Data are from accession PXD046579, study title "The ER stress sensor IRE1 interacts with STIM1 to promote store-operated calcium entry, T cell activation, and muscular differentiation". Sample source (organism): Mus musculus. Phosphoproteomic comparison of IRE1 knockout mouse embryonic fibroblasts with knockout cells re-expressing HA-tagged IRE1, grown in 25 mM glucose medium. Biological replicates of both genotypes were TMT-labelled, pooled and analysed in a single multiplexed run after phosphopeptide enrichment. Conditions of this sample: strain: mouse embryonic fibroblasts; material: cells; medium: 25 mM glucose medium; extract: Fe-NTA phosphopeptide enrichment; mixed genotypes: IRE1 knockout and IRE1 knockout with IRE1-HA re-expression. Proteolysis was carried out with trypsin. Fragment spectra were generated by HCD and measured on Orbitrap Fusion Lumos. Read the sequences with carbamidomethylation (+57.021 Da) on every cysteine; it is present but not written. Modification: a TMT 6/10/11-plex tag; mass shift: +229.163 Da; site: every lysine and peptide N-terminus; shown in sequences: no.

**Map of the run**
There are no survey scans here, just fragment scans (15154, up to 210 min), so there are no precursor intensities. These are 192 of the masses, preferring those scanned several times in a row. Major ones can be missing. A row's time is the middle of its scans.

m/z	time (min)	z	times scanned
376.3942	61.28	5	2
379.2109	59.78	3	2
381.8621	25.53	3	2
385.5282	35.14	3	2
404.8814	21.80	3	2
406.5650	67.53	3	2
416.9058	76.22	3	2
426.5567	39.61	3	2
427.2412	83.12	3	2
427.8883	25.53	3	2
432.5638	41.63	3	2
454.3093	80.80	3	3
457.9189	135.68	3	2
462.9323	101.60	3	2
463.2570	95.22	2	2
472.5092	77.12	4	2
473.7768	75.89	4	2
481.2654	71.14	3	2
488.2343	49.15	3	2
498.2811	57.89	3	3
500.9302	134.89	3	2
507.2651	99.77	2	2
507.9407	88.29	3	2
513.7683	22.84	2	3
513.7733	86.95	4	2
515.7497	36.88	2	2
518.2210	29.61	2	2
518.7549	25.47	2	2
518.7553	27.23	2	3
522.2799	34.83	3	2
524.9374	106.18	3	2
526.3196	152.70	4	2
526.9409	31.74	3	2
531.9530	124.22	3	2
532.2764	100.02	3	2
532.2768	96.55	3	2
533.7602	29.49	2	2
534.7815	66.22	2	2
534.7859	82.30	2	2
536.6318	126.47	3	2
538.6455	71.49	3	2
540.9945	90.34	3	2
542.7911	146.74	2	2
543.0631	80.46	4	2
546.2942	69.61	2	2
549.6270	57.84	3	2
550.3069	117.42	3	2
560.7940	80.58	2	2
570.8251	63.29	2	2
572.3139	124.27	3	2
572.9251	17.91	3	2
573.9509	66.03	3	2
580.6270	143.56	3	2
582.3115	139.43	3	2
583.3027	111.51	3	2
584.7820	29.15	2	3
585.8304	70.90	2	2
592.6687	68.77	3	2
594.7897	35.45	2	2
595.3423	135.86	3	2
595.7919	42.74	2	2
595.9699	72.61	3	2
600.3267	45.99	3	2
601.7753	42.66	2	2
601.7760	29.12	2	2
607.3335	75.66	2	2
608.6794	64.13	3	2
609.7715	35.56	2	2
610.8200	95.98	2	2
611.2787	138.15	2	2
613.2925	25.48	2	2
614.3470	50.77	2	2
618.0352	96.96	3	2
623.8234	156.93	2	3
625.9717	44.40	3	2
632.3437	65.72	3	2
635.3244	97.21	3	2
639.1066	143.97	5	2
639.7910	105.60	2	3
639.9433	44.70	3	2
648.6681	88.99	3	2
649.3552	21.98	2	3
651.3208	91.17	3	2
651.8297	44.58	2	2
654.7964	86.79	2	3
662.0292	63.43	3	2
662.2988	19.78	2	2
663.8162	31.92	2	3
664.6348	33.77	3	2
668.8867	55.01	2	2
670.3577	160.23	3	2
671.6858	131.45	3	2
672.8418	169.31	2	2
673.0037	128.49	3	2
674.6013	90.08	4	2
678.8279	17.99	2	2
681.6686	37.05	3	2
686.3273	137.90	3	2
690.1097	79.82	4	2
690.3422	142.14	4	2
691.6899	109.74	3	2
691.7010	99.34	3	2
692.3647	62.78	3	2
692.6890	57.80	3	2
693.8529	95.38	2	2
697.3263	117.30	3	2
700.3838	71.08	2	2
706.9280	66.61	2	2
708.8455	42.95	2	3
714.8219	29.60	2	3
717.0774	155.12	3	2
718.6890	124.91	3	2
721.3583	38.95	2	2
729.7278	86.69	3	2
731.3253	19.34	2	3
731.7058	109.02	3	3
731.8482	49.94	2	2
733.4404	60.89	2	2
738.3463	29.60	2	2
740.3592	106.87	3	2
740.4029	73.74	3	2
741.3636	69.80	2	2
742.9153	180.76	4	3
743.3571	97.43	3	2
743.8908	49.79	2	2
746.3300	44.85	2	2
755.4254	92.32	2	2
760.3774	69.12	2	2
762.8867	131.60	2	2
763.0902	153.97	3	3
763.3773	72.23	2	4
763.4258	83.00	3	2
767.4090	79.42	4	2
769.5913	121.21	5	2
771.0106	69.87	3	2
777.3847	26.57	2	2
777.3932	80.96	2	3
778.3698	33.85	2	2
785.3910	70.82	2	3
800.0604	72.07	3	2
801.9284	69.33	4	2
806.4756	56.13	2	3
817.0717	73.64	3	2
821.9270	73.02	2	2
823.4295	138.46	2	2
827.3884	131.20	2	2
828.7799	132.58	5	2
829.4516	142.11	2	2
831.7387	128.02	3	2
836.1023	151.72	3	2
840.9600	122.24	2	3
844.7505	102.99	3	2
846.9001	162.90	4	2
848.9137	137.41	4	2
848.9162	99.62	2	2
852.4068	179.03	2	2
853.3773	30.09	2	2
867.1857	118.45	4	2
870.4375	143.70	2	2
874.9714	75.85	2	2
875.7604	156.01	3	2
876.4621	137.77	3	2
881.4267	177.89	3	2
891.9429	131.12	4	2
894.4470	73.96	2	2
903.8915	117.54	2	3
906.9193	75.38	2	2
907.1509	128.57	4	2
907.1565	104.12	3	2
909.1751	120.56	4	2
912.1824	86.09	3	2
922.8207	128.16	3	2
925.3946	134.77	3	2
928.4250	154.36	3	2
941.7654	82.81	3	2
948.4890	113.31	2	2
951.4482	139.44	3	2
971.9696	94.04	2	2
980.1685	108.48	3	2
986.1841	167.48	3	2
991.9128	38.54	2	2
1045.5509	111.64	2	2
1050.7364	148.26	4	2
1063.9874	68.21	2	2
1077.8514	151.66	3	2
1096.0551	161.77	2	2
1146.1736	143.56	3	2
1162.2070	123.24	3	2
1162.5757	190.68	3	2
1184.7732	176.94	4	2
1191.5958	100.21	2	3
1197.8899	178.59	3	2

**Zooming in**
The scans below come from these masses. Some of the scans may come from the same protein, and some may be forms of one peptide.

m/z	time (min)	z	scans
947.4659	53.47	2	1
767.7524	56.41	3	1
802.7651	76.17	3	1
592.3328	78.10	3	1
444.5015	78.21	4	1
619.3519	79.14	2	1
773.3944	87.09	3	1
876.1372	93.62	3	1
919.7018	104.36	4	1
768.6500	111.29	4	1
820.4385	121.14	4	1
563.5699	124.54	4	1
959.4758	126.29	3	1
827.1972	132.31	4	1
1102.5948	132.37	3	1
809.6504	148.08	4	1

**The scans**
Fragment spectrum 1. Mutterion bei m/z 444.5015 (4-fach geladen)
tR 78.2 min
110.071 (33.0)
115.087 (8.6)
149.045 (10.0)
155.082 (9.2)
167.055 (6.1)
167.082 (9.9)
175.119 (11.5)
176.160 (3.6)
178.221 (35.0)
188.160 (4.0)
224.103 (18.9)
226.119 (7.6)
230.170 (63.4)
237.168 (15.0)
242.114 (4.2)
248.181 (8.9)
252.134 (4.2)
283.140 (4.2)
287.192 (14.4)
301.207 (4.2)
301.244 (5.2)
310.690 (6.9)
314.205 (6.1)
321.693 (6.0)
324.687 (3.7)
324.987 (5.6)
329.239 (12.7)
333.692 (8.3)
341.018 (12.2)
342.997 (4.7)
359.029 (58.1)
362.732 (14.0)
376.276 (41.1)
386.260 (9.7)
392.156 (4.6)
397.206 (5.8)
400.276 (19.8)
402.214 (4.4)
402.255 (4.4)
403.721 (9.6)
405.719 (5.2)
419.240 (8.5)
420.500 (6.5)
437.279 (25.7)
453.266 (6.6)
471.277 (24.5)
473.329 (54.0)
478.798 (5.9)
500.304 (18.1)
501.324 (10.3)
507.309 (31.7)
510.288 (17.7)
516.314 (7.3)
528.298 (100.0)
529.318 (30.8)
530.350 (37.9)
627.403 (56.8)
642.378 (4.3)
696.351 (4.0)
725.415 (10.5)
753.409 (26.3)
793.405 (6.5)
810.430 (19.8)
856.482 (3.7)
ID: GPSGPQGPSGPPGPK (confidence 0.99)
Protein: Collagen alpha-1(I) chain (Col1a1, P11087)
Fragment annotation: {"internal GP": 155.082, "internal PSG-H2O": 224.103, "internal PQ": 226.119, "cleaved tag": 230.170, "y2(2+)": 237.168, "internal PSG": 242.114, "internal GPP": 252.134, "internal GPQ": 283.140, "b1": 287.192, "y4(2+)": 314.205, "y5(2+)": 362.732, "y1": 376.276, "b3-H2O": 453.266, "b3": 471.277, "y2": 473.329, "a4": 500.304, "b4-H2O": 510.288, "b4": 528.298, "y3": 530.350, "y4": 627.403, "a6": 725.415, "b6": 753.409, "b7-NH3": 793.405, "b7": 810.430}

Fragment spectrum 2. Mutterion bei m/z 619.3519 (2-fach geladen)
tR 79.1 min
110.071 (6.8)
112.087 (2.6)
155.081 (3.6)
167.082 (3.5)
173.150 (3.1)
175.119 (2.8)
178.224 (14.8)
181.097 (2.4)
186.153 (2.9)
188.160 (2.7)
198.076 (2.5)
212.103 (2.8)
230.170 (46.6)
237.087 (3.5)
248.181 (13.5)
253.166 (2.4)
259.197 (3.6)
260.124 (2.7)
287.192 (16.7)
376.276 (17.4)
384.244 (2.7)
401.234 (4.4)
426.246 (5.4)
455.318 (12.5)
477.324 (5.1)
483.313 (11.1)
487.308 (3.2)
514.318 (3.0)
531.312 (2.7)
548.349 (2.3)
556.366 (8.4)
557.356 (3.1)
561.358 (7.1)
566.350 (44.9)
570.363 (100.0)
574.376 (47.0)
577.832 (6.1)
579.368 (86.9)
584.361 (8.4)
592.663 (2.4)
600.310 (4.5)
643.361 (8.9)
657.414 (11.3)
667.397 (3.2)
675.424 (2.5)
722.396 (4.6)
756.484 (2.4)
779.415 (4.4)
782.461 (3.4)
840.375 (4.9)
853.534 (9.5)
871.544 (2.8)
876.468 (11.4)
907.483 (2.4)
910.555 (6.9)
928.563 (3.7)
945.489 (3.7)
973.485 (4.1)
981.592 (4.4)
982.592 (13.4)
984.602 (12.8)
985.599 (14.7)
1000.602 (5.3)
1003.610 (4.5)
ID: GPVT(+79.97)PTK (confidence 0.99)
Protein: Transcription factor MafK (Mafk, Q61827)
Fragment annotation: {"cleaved tag": 230.170, "a1": 259.197, "b1": 287.192, "y1": 376.276, "b2": 384.244, "a3": 455.318, "y2": 477.324, "b3": 483.313, "y3-H2O": 556.366, "b4-H3PO4": 566.350, "precursor-H3PO4(2+)": 570.363, "y3": 574.376, "y4-H3PO4": 657.414, "y5-H3PO4": 756.484, "y6-H3PO4": 853.534}

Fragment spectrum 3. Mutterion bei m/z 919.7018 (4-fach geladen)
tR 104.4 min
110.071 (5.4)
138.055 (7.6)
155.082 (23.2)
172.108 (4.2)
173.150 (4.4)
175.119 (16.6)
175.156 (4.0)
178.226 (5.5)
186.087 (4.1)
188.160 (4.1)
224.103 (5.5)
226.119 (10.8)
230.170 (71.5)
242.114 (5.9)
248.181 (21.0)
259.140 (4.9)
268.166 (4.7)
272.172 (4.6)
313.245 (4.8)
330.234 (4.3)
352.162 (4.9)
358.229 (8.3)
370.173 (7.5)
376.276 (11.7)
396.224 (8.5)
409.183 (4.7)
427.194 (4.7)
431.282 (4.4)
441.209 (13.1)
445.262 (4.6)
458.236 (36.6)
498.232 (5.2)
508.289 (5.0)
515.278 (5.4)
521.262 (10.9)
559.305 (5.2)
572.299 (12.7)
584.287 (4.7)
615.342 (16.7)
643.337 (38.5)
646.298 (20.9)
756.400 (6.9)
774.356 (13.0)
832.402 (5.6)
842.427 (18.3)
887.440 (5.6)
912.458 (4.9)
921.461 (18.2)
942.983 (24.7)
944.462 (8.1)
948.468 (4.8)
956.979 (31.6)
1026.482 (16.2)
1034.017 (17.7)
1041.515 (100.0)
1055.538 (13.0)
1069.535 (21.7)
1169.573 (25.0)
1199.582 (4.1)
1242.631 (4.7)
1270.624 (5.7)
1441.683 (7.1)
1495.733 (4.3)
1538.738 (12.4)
ID: GNNGAPGNDGAKGDTGAPGAPGSQGAPGLQGMPGER (confidence 0.99)
Protein: Collagen alpha-1(I) chain (Col1a1, P11087)
Fragment annotation: {"internal PG": 155.082, "y1": 175.119, "internal QG": 186.087, "internal PGS-H2O": 224.103, "internal GAP": 226.119, "cleaved tag": 230.170, "internal PGS": 242.114, "internal PGL": 268.166, "internal PGSQ": 370.173, "internal PGLQ": 396.224, "internal PGSQG": 427.194, "y4-NH3": 441.209, "y4": 458.236, "internal PGSQGA": 498.232, "b3": 515.278, "y10(2+)": 521.262, "b4": 572.299, "internal PGLQGM": 584.287, "a5": 615.342, "b5": 643.337, "y6": 646.298, "b12(2+)": 756.400, "y7": 774.356, "b14(2+)": 842.427, "y8": 887.440, "b16-H2O(2+)": 912.458, "b16(2+)": 921.461, "y9": 944.462, "b17-NH3(2+)": 948.468, "b17(2+)": 956.979, "b9": 1026.482, "b19(2+)": 1034.017, "y10": 1041.515, "b20(2+)": 1069.535, "y12": 1169.573, "y15": 1441.683, "y16": 1538.738}

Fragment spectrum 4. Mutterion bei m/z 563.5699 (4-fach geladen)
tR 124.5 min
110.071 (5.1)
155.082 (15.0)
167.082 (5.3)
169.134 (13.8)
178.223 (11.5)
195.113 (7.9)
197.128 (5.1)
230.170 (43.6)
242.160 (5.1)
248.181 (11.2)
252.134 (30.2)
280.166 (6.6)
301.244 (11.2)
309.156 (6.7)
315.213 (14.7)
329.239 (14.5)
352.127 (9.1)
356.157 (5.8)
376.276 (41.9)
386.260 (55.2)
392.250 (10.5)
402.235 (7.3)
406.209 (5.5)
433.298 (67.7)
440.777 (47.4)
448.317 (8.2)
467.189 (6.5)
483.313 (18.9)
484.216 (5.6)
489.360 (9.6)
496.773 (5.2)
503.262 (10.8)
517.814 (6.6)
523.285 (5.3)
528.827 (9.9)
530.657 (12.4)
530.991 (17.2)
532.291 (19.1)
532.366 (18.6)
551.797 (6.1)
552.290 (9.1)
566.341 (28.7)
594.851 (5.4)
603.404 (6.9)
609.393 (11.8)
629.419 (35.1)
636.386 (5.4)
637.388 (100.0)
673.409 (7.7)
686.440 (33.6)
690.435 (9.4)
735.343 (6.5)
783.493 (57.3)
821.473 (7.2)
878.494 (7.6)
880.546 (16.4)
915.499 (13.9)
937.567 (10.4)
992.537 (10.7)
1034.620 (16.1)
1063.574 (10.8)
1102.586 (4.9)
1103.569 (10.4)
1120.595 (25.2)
ID: VGPPGPSGNAGPPGPPGPVGK (confidence 0.99)
Protein: Collagen alpha-1(I) chain (Col1a1, P11087)
Fragment annotation: {"internal GP": 155.082, "internal PV-CO": 169.134, "internal PP": 195.113, "internal PV": 197.128, "cleaved tag": 230.170, "internal GPP": 252.134, "a1": 301.244, "internal GPPG": 309.156, "y4(2+)": 315.213, "b1": 329.239, "internal PSGN": 356.157, "y1": 376.276, "b2": 386.260, "y6(2+)": 392.250, "internal PGPPG": 406.209, "y2": 433.298, "y7(2+)": 440.777, "b3": 483.313, "internal PSGNAG": 484.216, "internal PPGPPG": 503.262, "y9(2+)": 517.814, "y3": 532.366, "y10(2+)": 566.341, "y11(2+)": 594.851, "a5": 609.393, "y4": 629.419, "b5": 637.388, "y5": 686.440, "y6": 783.493, "b7": 821.473, "b8": 878.494, "y7": 880.546, "y8": 937.567, "b9": 992.537, "y9": 1034.620, "b10": 1063.574, "b11-H2O": 1102.586, "b11-NH3": 1103.569, "b11": 1120.595}

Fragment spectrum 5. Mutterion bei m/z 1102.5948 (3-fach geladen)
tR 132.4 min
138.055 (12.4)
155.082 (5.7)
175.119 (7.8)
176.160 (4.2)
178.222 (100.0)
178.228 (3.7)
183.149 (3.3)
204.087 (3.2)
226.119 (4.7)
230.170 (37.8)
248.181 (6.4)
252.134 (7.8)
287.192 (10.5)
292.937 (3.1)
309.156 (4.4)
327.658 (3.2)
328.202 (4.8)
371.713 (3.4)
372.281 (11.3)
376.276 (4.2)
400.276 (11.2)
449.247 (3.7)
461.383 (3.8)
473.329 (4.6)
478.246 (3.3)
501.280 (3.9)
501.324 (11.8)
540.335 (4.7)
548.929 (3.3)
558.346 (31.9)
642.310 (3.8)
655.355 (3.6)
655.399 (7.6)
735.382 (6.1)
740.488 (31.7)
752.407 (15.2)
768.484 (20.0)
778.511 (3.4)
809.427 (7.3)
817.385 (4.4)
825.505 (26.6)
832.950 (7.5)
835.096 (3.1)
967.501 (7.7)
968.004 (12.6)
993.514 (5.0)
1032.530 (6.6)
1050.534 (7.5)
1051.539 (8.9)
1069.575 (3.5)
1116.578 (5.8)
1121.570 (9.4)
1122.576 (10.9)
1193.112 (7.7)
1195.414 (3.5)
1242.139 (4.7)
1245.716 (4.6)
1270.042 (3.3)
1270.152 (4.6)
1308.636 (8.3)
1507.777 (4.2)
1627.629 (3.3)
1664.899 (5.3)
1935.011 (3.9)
ID: GLTGPIGPPGPAGAPGDKGEAGPSGPPGPTGAR (confidence 0.99)
Protein: Collagen alpha-1(I) chain (Col1a1, P11087)
Fragment annotation: {"y1": 175.119, "internal GPA": 226.119, "cleaved tag": 230.170, "internal GPP": 252.134, "b1": 287.192, "internal GPPG": 309.156, "a2": 372.281, "b2": 400.276, "a3": 473.329, "y5": 501.280, "b3": 501.324, "b4-H2O": 540.335, "b4": 558.346, "y7": 655.355, "b5": 655.399, "y8-NH3": 735.382, "a6": 740.488, "y8": 752.407, "b6": 768.484, "y9": 809.427, "b7": 825.505, "y16(2+)": 832.950, "y19(2+)": 967.501, "y19(2+) isotope": 968.004, "y11": 993.514, "y12-H2O": 1032.530, "y12": 1050.534, "y12 isotope": 1051.539, "y13": 1121.570, "y13 isotope": 1122.576, "y16": 1664.899}

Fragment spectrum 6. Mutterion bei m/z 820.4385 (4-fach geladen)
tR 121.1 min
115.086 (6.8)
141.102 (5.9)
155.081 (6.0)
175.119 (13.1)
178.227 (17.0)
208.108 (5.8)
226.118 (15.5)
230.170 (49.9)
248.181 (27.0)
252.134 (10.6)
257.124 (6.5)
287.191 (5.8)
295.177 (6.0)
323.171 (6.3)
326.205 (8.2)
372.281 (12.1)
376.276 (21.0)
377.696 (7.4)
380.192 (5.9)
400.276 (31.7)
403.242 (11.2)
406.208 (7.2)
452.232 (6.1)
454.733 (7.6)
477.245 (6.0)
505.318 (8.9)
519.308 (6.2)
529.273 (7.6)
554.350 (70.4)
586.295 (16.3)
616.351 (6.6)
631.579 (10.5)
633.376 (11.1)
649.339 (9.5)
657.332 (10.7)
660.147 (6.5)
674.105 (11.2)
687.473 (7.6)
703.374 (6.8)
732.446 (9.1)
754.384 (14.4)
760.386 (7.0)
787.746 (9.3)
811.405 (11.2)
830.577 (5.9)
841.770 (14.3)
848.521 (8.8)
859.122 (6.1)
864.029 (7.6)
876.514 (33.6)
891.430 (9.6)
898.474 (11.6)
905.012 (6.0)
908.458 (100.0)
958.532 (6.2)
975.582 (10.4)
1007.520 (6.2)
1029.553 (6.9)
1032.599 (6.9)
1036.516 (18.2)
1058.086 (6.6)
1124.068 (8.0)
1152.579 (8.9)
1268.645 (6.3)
ID: GLPGPPGAVGPAGKDGEAGAQGAPGPAGPAGER (confidence 0.99)
Protein: Collagen alpha-1(I) chain (Col1a1, P11087)
Fragment annotation: {"internal PG": 155.081, "y1": 175.119, "internal PGA": 226.118, "cleaved tag": 230.170, "internal PGP": 252.134, "internal GAQ": 257.124, "b1": 287.191, "internal PPGA": 323.171, "a2": 372.281, "y8(2+)": 377.696, "internal PGPAG": 380.192, "b2": 400.276, "y9(2+)": 406.208, "y10(2+)": 454.733, "internal PGPPGA": 477.245, "y5": 529.273, "b4": 554.350, "y6": 586.295, "y7": 657.332, "y8": 754.384, "y9": 811.405, "a8": 848.521, "b8": 876.514, "y10-NH3": 891.430, "y10": 908.458, "b17(2+)": 958.532, "b9": 975.582, "b10": 1032.599, "y12": 1036.516, "b20(2+)": 1058.086, "y23(2+)": 1124.068, "y24(2+)": 1152.579}

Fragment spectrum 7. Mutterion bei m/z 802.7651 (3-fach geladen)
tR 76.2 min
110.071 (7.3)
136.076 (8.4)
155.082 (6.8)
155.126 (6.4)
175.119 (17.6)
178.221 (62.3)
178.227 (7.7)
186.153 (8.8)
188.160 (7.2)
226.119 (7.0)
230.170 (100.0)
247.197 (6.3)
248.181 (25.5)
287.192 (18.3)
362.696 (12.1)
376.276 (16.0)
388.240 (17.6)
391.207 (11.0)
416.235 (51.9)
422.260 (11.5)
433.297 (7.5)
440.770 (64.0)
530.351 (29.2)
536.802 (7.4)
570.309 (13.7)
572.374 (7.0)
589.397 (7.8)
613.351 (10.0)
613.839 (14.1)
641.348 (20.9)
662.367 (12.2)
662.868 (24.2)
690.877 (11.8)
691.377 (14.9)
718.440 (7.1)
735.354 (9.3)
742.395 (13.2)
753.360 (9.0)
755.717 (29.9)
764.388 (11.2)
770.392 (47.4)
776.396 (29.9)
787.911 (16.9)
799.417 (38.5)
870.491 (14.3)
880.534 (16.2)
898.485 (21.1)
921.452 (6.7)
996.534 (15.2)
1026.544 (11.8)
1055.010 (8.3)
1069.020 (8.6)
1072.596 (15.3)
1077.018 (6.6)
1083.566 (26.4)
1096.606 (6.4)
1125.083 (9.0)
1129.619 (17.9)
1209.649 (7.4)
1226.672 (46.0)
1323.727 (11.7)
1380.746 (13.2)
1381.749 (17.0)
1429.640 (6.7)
ID: GEPGATGVQGPPGPAGEEGKR (confidence 0.99)
Protein: Collagen alpha-1(I) chain (Col1a1, P11087)
Fragment annotation: {"y1": 175.119, "internal PGA": 226.119, "cleaved tag": 230.170, "b1": 287.192, "a2": 388.240, "b2": 416.235, "y8(2+)": 536.802, "b4": 570.309, "y3-NH3": 572.374, "y3": 589.397, "a5": 613.351, "y10(2+)": 613.839, "b5": 641.348, "y11(2+)": 662.367, "y12(2+)": 690.877, "y12(2+) isotope": 691.377, "y4": 718.440, "b6": 742.395, "b7": 799.417, "a8": 870.491, "b8": 898.485, "b9": 1026.544, "y8": 1072.596, "b10": 1083.566, "y9": 1129.619, "y10-NH3": 1209.649, "y10": 1226.672, "y11": 1323.727, "y12": 1380.746, "y12 isotope": 1381.749}

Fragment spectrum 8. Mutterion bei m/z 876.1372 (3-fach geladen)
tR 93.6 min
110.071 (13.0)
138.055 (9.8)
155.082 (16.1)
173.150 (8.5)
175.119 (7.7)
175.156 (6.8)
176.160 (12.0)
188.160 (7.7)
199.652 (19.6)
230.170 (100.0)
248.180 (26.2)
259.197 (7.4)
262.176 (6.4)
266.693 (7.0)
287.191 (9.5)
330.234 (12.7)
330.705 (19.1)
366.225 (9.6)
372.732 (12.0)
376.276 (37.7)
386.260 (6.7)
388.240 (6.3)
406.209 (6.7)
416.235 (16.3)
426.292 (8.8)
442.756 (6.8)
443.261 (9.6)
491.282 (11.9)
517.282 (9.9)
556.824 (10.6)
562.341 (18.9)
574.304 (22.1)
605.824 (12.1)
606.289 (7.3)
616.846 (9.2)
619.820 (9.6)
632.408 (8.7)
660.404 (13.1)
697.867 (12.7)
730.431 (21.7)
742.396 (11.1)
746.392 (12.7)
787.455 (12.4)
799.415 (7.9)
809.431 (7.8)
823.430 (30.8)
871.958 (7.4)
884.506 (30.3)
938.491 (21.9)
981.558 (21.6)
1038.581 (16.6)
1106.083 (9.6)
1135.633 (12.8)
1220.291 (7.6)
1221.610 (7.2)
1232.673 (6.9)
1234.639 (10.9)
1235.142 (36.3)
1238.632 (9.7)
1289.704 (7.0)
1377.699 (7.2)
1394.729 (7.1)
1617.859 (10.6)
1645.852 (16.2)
ID: GETGPAGRPGEVGPPGPPGPAGEK (confidence 0.99)
Protein: Collagen alpha-1(I) chain (Col1a1, P11087)
Fragment annotation: {"internal GP": 155.082, "cleaved tag": 230.170, "a1": 259.197, "b1": 287.191, "y1": 376.276, "a2": 388.240, "internal PGPPG": 406.209, "b2": 416.235, "y7(2+)": 442.756, "y8(2+)": 491.282, "b3": 517.282, "y3": 562.341, "b4": 574.304, "y11(2+)": 616.846, "b11(2+)": 619.820, "b13(2+)": 697.867, "y5": 730.431, "b6": 742.396, "b14(2+)": 746.392, "y6": 787.455, "b7": 799.415, "b16(2+)": 823.430, "b17(2+)": 871.958, "y7": 884.506, "b8-NH3": 938.491, "y8": 981.558, "y9": 1038.581, "y22(2+)": 1106.083, "y10": 1135.633, "b11-NH3": 1221.610, "b11": 1238.632, "y12": 1289.704, "b13-NH3": 1377.699, "b13": 1394.729, "a16": 1617.859, "b16": 1645.852}

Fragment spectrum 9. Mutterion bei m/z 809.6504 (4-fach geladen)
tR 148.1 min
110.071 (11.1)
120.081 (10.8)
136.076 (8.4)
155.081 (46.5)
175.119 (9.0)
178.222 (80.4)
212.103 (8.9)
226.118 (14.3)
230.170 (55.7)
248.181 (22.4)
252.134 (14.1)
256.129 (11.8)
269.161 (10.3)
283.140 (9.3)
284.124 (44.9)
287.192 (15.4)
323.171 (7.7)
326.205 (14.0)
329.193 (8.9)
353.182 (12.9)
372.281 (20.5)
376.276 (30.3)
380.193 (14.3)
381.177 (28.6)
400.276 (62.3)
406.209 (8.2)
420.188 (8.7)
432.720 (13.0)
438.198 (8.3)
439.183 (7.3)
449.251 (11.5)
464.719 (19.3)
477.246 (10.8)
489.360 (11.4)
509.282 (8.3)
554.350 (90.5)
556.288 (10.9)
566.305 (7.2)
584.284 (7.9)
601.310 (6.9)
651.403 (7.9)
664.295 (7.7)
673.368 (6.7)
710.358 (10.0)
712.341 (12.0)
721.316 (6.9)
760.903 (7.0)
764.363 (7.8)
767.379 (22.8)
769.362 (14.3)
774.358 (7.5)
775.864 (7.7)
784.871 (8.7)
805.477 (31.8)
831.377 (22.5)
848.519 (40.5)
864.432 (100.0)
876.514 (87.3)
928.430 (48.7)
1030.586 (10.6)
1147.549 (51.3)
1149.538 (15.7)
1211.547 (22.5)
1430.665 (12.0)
ID: GLPGPPGAPGPQGFQGPPGEPGEPGGSGPM(+15.99)GPR (confidence 0.90)
Protein: Collagen alpha-1(I) chain (Col1a1, P11087)
Fragment annotation: {"imm F": 120.081, "y1": 175.119, "internal PGG": 212.103, "internal PGA": 226.118, "cleaved tag": 230.170, "internal PGP": 252.134, "internal GPQ": 283.140, "internal PGE": 284.124, "b1": 287.192, "internal PPGA": 323.171, "y3": 329.193, "a2": 372.281, "internal PGPQ": 380.193, "internal PPGE": 381.177, "b2": 400.276, "internal PGPPG": 406.209, "y10-CH4SO(2+)": 432.720, "internal PGEPG": 438.198, "y10(2+)": 464.719, "internal PGPPGA": 477.246, "y5-CH4SO": 509.282, "b4": 554.350, "y6-CH4SO": 566.305, "internal PGPQGF": 584.284, "b5": 651.403, "y8-CH4SO": 710.358, "y9-CH4SO": 767.379, "y8": 774.358, "b7": 805.477, "y9": 831.377, "a8": 848.519, "y10-CH4SO": 864.432, "b8": 876.514, "y10": 928.430, "b10": 1030.586, "y13-CH4SO": 1147.549, "y13": 1211.547, "y16-CH4SO": 1430.665}

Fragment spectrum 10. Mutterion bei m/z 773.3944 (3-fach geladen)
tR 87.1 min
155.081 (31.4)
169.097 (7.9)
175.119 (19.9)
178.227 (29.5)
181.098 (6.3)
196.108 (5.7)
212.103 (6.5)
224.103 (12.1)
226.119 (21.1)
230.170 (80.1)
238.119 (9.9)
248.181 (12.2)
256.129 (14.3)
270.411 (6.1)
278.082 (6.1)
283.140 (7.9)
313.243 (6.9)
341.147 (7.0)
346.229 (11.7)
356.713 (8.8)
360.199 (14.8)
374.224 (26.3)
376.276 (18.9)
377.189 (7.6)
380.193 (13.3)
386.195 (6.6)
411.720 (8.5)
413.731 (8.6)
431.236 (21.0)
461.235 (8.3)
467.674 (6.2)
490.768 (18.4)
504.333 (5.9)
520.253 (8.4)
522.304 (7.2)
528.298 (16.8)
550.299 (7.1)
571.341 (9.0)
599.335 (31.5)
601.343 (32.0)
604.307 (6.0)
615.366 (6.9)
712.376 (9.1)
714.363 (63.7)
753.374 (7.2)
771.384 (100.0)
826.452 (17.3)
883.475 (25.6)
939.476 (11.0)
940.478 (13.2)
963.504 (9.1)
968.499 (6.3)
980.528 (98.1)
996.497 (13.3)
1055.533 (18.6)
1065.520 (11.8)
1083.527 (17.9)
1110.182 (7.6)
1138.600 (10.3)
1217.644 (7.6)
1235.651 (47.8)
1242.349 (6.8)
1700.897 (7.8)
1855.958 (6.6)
ID: GSPGADGPAGSPGTPGPQGIAGQR (confidence 0.99)
Protein: Collagen alpha-1(I) chain (Col1a1, P11087)
Fragment annotation: {"internal PG": 155.081, "internal PA": 169.097, "y1": 175.119, "internal PQ": 226.119, "cleaved tag": 230.170, "internal PGT-H2O": 238.119, "internal PGT": 256.129, "internal GPQ": 283.140, "internal PGAD": 341.147, "a2": 346.229, "y3": 360.199, "b2": 374.224, "internal PGPQ": 380.193, "y8(2+)": 413.731, "y4": 431.236, "y10(2+)": 490.768, "b4": 528.298, "internal PGPQGI": 550.299, "a5": 571.341, "b5": 599.335, "y6": 601.343, "y7-NH3": 712.376, "b6": 714.363, "b7-H2O": 753.374, "b7": 771.384, "y8": 826.452, "y9": 883.475, "b9": 939.476, "y10-NH3": 963.504, "a10": 968.499, "y10": 980.528, "b10": 996.497, "a11": 1055.533, "b11-H2O": 1065.520, "b11": 1083.527, "y12": 1138.600, "y13-H2O": 1217.644, "y13": 1235.651}

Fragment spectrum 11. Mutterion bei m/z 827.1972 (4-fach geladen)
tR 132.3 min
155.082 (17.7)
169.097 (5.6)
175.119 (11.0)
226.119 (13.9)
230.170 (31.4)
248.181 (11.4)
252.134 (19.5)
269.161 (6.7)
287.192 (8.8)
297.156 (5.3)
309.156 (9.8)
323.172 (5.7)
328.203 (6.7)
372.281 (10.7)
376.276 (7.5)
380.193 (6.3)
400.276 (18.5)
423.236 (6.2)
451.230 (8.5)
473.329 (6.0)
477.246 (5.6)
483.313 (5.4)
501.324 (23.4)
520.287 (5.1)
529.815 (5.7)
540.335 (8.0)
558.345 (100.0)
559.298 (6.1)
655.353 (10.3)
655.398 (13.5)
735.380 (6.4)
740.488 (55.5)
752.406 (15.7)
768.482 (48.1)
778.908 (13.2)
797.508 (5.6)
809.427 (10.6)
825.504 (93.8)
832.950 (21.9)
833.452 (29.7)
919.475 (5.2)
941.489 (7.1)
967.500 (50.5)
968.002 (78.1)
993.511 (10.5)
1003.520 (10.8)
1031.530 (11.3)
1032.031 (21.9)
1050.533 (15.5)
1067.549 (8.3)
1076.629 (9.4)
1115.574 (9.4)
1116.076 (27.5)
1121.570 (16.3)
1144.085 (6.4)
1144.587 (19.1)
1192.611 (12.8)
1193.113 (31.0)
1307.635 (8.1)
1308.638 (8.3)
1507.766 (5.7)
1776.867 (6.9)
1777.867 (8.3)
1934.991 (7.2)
The same neutral mass as scan 5, in a different charge state and at about the same time. Recurring here: that scan's y7, y8, y9, y11, y12, y13, y16(2+) and y19(2+).
ID: GLTGPIGPPGPAGAPGDKGEAGPSGPPGPTGAR (confidence 0.99)
Protein: Collagen alpha-1(I) chain (Col1a1, P11087)
Fragment annotation: {"internal GP": 155.082, "internal PA": 169.097, "y1": 175.119, "internal GPA": 226.119, "cleaved tag": 230.170, "internal GPP": 252.134, "b1": 287.192, "internal PAGA": 297.156, "internal GPPG": 309.156, "internal PGPA": 323.172, "a2": 372.281, "internal PGPAG": 380.193, "b2": 400.276, "internal PGPAGA": 451.230, "a3": 473.329, "internal PPGPAG": 477.246, "b3-H2O": 483.313, "b3": 501.324, "b4-H2O": 540.335, "b4": 558.345, "y7": 655.353, "b5": 655.398, "y8-NH3": 735.380, "a6": 740.488, "y8": 752.406, "b6": 768.482, "a7": 797.508, "y9": 809.427, "b7": 825.504, "y16(2+)": 832.950, "y16(2+) isotope": 833.452, "y19(2+)": 967.500, "y19(2+) isotope": 968.002, "y11": 993.511, "y21(2+)": 1031.530, "y21(2+) isotope": 1032.031, "y12": 1050.533, "b10": 1076.629, "y23(2+)": 1115.574, "y13": 1121.570, "y24(2+)": 1144.085, "y25(2+)": 1192.611, "y25(2+) isotope": 1193.113, "y15": 1307.635, "y15 isotope": 1308.638}

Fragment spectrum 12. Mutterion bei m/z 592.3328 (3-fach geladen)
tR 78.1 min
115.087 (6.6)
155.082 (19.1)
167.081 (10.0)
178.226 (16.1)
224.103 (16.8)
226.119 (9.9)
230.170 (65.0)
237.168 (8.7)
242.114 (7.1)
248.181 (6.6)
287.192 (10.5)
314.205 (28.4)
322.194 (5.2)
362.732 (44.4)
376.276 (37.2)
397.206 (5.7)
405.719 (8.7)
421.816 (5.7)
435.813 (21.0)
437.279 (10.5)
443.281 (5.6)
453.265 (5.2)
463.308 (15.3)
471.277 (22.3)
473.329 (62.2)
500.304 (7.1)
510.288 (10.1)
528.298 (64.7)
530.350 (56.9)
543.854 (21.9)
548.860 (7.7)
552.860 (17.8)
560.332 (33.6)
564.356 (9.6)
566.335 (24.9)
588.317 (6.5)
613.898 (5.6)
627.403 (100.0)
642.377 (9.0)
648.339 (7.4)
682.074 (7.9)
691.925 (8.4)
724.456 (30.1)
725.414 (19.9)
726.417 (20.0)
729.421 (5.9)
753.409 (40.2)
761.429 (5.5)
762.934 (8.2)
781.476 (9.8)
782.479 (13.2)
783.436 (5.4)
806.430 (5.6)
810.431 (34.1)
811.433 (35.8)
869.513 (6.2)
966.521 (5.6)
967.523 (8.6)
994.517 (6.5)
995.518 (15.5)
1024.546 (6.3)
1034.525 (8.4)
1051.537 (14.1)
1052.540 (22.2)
The same neutral mass as scan 1, in a different charge state and at about the same time. Recurring here: scan 1's b7, y1, y2, y2(2+), y3, y4, y4(2+) and y5(2+).
ID: GPSGPQGPSGPPGPK (confidence 0.99)
Protein: Collagen alpha-1(I) chain (Col1a1, P11087)
Fragment annotation: {"internal GP": 155.082, "internal PSG-H2O": 224.103, "internal PQ": 226.119, "cleaved tag": 230.170, "y2(2+)": 237.168, "internal PSG": 242.114, "b1": 287.192, "y4(2+)": 314.205, "y5(2+)": 362.732, "y1": 376.276, "a3": 443.281, "b3-H2O": 453.265, "b3": 471.277, "y2": 473.329, "a4": 500.304, "b4-H2O": 510.288, "b4": 528.298, "y3": 530.350, "y4": 627.403, "y5": 724.456, "a6": 725.414, "b6": 753.409, "y6": 781.476, "b7": 810.431, "a9": 966.521, "b9": 994.517, "b10": 1051.537}

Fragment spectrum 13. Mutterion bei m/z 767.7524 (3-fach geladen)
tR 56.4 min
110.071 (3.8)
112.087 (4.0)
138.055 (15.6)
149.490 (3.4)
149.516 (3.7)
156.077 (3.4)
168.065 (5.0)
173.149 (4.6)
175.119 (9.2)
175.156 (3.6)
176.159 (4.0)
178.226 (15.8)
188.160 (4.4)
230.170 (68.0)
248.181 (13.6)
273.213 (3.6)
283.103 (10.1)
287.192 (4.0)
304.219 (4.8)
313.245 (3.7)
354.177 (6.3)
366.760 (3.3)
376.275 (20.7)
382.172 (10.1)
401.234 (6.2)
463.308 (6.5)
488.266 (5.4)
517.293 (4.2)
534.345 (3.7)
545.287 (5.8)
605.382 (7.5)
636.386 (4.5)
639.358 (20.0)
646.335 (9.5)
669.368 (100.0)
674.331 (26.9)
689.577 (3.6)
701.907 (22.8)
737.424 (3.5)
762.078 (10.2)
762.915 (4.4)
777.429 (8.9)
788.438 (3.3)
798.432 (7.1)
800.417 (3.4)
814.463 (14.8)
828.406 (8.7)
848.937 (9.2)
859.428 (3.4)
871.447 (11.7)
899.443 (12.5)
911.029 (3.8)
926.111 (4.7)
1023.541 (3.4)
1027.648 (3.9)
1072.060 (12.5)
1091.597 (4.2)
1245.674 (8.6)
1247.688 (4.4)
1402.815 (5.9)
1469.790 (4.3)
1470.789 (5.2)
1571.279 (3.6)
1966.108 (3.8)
ID: GNSGEPGAPGNKGDTGAK (confidence 0.99)
Protein: Collagen alpha-1(I) chain (Col1a1, P11087)
Fragment annotation: {"cleaved tag": 230.170, "b1": 287.192, "y1": 376.275, "b2": 401.234, "b3": 488.266, "a4": 517.293, "b4": 545.287, "y4": 605.382, "a5": 646.335, "b5": 674.331, "y10(2+)": 701.907, "y11(2+)": 737.424, "precursor-NH3(3+)": 762.078, "b12(2+)": 762.915, "y6": 777.429, "internal PGNKGD": 798.432, "y13(2+)": 814.463, "b7": 828.406, "b14(2+)": 848.937, "a8": 871.447, "b8": 899.443, "y10": 1402.815}

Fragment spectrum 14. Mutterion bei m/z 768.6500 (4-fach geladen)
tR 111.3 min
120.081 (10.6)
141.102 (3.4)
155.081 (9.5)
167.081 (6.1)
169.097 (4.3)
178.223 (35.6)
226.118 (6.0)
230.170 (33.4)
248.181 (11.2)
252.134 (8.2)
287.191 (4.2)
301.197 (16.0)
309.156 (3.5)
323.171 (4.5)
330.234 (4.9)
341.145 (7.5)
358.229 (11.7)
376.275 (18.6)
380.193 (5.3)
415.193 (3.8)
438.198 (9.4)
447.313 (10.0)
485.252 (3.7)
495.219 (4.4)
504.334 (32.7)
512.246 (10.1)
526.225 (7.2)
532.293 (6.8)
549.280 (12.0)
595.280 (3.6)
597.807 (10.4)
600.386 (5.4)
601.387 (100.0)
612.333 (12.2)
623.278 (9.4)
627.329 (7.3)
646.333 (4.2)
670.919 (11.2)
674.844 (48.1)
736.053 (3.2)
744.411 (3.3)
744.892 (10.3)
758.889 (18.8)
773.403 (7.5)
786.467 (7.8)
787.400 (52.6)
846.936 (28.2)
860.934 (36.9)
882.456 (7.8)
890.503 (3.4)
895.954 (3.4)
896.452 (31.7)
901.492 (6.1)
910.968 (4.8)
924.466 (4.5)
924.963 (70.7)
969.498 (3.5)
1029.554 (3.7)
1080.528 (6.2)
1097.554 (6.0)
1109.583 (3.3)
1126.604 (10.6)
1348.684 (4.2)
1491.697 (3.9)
ID: GAPGDRGEAGPPGPAGFAGPPGADGQPGAK (confidence 0.99)
Protein: Collagen alpha-1(I) chain (Col1a1, P11087)
Fragment annotation: {"imm F": 120.081, "internal AP-CO": 141.102, "internal PG": 155.081, "internal AP": 169.097, "internal QP": 226.118, "cleaved tag": 230.170, "internal GPP": 252.134, "b1": 287.191, "y4(2+)": 301.197, "internal GPPG": 309.156, "internal AGPP": 323.171, "a2": 330.234, "internal APGD": 341.145, "b2": 358.229, "y1": 376.275, "internal PGPAG": 380.193, "internal PPGAD": 438.198, "y2": 447.313, "b8(2+)": 485.252, "internal PPGADG": 495.219, "y3": 504.334, "internal PGADGQ": 526.225, "b10(2+)": 549.280, "b11(2+)": 597.807, "y4": 601.387, "y11(2+)": 612.333, "b5": 627.329, "b12(2+)": 646.333, "b13(2+)": 674.844, "b15(2+)": 758.889, "y6": 786.467, "b16(2+)": 787.400, "b17(2+)": 860.934, "y18-NH3(2+)": 882.456, "b18(2+)": 896.452, "y7": 901.492, "b19(2+)": 924.963, "b8": 969.498, "y9": 1029.554, "b10-NH3": 1080.528, "b10": 1097.554, "y10-NH3": 1109.583, "y10": 1126.604, "b13": 1348.684}

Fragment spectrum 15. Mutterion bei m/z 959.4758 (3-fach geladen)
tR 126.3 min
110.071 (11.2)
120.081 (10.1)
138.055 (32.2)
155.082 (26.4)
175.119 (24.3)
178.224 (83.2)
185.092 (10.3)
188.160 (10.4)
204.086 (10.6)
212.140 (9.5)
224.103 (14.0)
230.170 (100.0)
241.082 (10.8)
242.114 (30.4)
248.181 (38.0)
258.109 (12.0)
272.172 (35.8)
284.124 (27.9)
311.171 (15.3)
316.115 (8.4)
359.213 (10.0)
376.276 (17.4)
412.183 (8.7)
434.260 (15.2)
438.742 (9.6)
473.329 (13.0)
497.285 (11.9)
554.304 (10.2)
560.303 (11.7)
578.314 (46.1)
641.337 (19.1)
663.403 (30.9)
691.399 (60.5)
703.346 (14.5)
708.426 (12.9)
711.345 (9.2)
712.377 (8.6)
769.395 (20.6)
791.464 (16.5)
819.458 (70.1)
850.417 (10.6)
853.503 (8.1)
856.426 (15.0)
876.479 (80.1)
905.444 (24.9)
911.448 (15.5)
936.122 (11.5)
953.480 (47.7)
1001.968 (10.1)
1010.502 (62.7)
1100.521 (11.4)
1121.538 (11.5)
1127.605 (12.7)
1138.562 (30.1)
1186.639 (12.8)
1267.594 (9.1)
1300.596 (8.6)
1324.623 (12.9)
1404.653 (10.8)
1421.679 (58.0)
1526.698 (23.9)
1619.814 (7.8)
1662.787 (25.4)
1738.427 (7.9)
ID: GFSGLQGPPGSPGSPGEQGPSGASGPAGPR (confidence 0.99)
Protein: Collagen alpha-1(I) chain (Col1a1, P11087)
Fragment annotation: {"imm F": 120.081, "internal GP": 155.082, "y1": 175.119, "internal SP": 185.092, "internal PGS-H2O": 224.103, "cleaved tag": 230.170, "internal PGS": 242.114, "internal EQ": 258.109, "y2": 272.172, "internal PGE": 284.124, "internal PGEQ": 412.183, "b2": 434.260, "y5": 497.285, "y6": 554.304, "b4-H2O": 560.303, "b4": 578.314, "y7": 641.337, "a5": 663.403, "b5": 691.399, "y16(2+)": 711.345, "y8": 712.377, "y9": 769.395, "a6": 791.464, "b6": 819.458, "y10": 856.426, "b7": 876.479, "y11": 953.480, "y12": 1010.502, "y13-NH3": 1121.538, "b10": 1127.605, "y13": 1138.562, "y14": 1267.594, "y15": 1324.623, "y16-NH3": 1404.653, "y16": 1421.679, "y19": 1662.787}

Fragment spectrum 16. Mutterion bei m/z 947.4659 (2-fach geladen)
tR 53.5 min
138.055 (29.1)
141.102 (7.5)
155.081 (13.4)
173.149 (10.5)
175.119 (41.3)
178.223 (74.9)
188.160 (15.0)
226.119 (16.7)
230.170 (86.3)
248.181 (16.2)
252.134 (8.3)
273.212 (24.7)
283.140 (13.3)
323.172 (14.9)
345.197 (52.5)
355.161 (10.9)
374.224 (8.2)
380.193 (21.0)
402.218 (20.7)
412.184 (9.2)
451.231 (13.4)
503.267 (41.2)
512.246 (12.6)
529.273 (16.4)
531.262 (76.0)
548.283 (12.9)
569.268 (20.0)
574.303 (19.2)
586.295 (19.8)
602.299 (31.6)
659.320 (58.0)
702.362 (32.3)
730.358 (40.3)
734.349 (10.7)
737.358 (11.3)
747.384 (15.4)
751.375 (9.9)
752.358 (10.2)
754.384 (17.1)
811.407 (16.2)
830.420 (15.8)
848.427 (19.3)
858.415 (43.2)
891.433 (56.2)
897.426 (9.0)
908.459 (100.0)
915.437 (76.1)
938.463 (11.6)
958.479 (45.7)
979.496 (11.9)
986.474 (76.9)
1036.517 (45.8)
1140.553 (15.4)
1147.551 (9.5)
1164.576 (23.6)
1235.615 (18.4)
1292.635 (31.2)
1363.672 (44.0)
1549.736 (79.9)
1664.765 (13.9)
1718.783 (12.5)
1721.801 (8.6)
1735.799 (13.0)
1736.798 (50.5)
Compared with scan 6, this peptide measures about 1384.81 Da lighter. Shared peaks include scan 6's y1, y5, y6, y8, y9, y10 and y12.
ID: DGEAGAQGAPGPAGPAGER (confidence 0.99)
Protein: Collagen alpha-1(I) chain (Col1a1, P11087)
Fragment annotation: {"internal PG": 155.081, "y1": 175.119, "internal GAP": 226.119, "cleaved tag": 230.170, "internal PGP": 252.134, "internal GAPG": 283.140, "internal APGP": 323.172, "b1": 345.197, "internal PAGE": 355.161, "a2": 374.224, "internal PGPAG": 380.193, "b2": 402.218, "internal PAGPAG": 451.231, "a3": 503.267, "y5-NH3": 512.246, "y5": 529.273, "b3": 531.262, "y6-NH3": 569.268, "a4": 574.303, "y6": 586.295, "b4": 602.299, "b5": 659.320, "a6": 702.362, "b6": 730.358, "y8-NH3": 737.358, "y8": 754.384, "y9": 811.407, "a7": 830.420, "b7": 858.415, "y10-NH3": 891.433, "b8-H2O": 897.426, "y10": 908.459, "b8": 915.437, "precursor-H2O(2+)": 938.463, "a9": 958.479, "y11": 979.496, "b9": 986.474, "y12": 1036.517, "b11": 1140.553, "y13-NH3": 1147.551, "y13": 1164.576, "y14": 1235.615, "y15": 1292.635, "y16": 1363.672, "y18": 1549.736}

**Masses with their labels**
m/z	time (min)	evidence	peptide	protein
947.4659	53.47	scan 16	DGEAGAQGAPGPAGPAGER	Col1a1
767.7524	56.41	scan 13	GNSGEPGAPGNKGDTGAK	Col1a1
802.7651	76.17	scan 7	GEPGATGVQGPPGPAGEEGKR	Col1a1
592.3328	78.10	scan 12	GPSGPQGPSGPPGPK	Col1a1
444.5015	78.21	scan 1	GPSGPQGPSGPPGPK	Col1a1
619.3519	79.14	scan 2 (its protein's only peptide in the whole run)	GPVT(+79.97)PTK	Mafk (rests on one peptide)
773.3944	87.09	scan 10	GSPGADGPAGSPGTPGPQGIAGQR	Col1a1
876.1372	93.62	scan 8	GETGPAGRPGEVGPPGPPGPAGEK	Col1a1
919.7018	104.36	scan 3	GNNGAPGNDGAKGDTGAPGAPGSQGAPGLQGMPGER	Col1a1
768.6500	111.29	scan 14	GAPGDRGEAGPPGPAGFAGPPGADGQPGAK	Col1a1
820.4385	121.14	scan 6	GLPGPPGAVGPAGKDGEAGAQGAPGPAGPAGER	Col1a1
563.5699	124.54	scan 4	VGPPGPSGNAGPPGPPGPVGK	Col1a1
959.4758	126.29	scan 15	GFSGLQGPPGSPGSPGEQGPSGASGPAGPR	Col1a1
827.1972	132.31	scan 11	GLTGPIGPPGPAGAPGDKGEAGPSGPPGPTGAR	Col1a1
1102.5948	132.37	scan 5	GLTGPIGPPGPAGAPGDKGEAGPSGPPGPTGAR	Col1a1
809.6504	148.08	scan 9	GLPGPPGAPGPQGFQGPPGEPGEPGGSGPM(+15.99)GPR	Col1a1

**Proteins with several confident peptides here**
- Scans 1, 3, 4, 5, 6, 7, 8, 9, 10, 11, 12, 13, 14, 15 and 16: 13 peptides of Collagen alpha-1(I) chain (Col1a1, P11087). These scans cover residues 177-209, 405-458, 588-620, 687-722, 753-815, 872-892, 900-947 and 1101-1130 of its 1453 residues.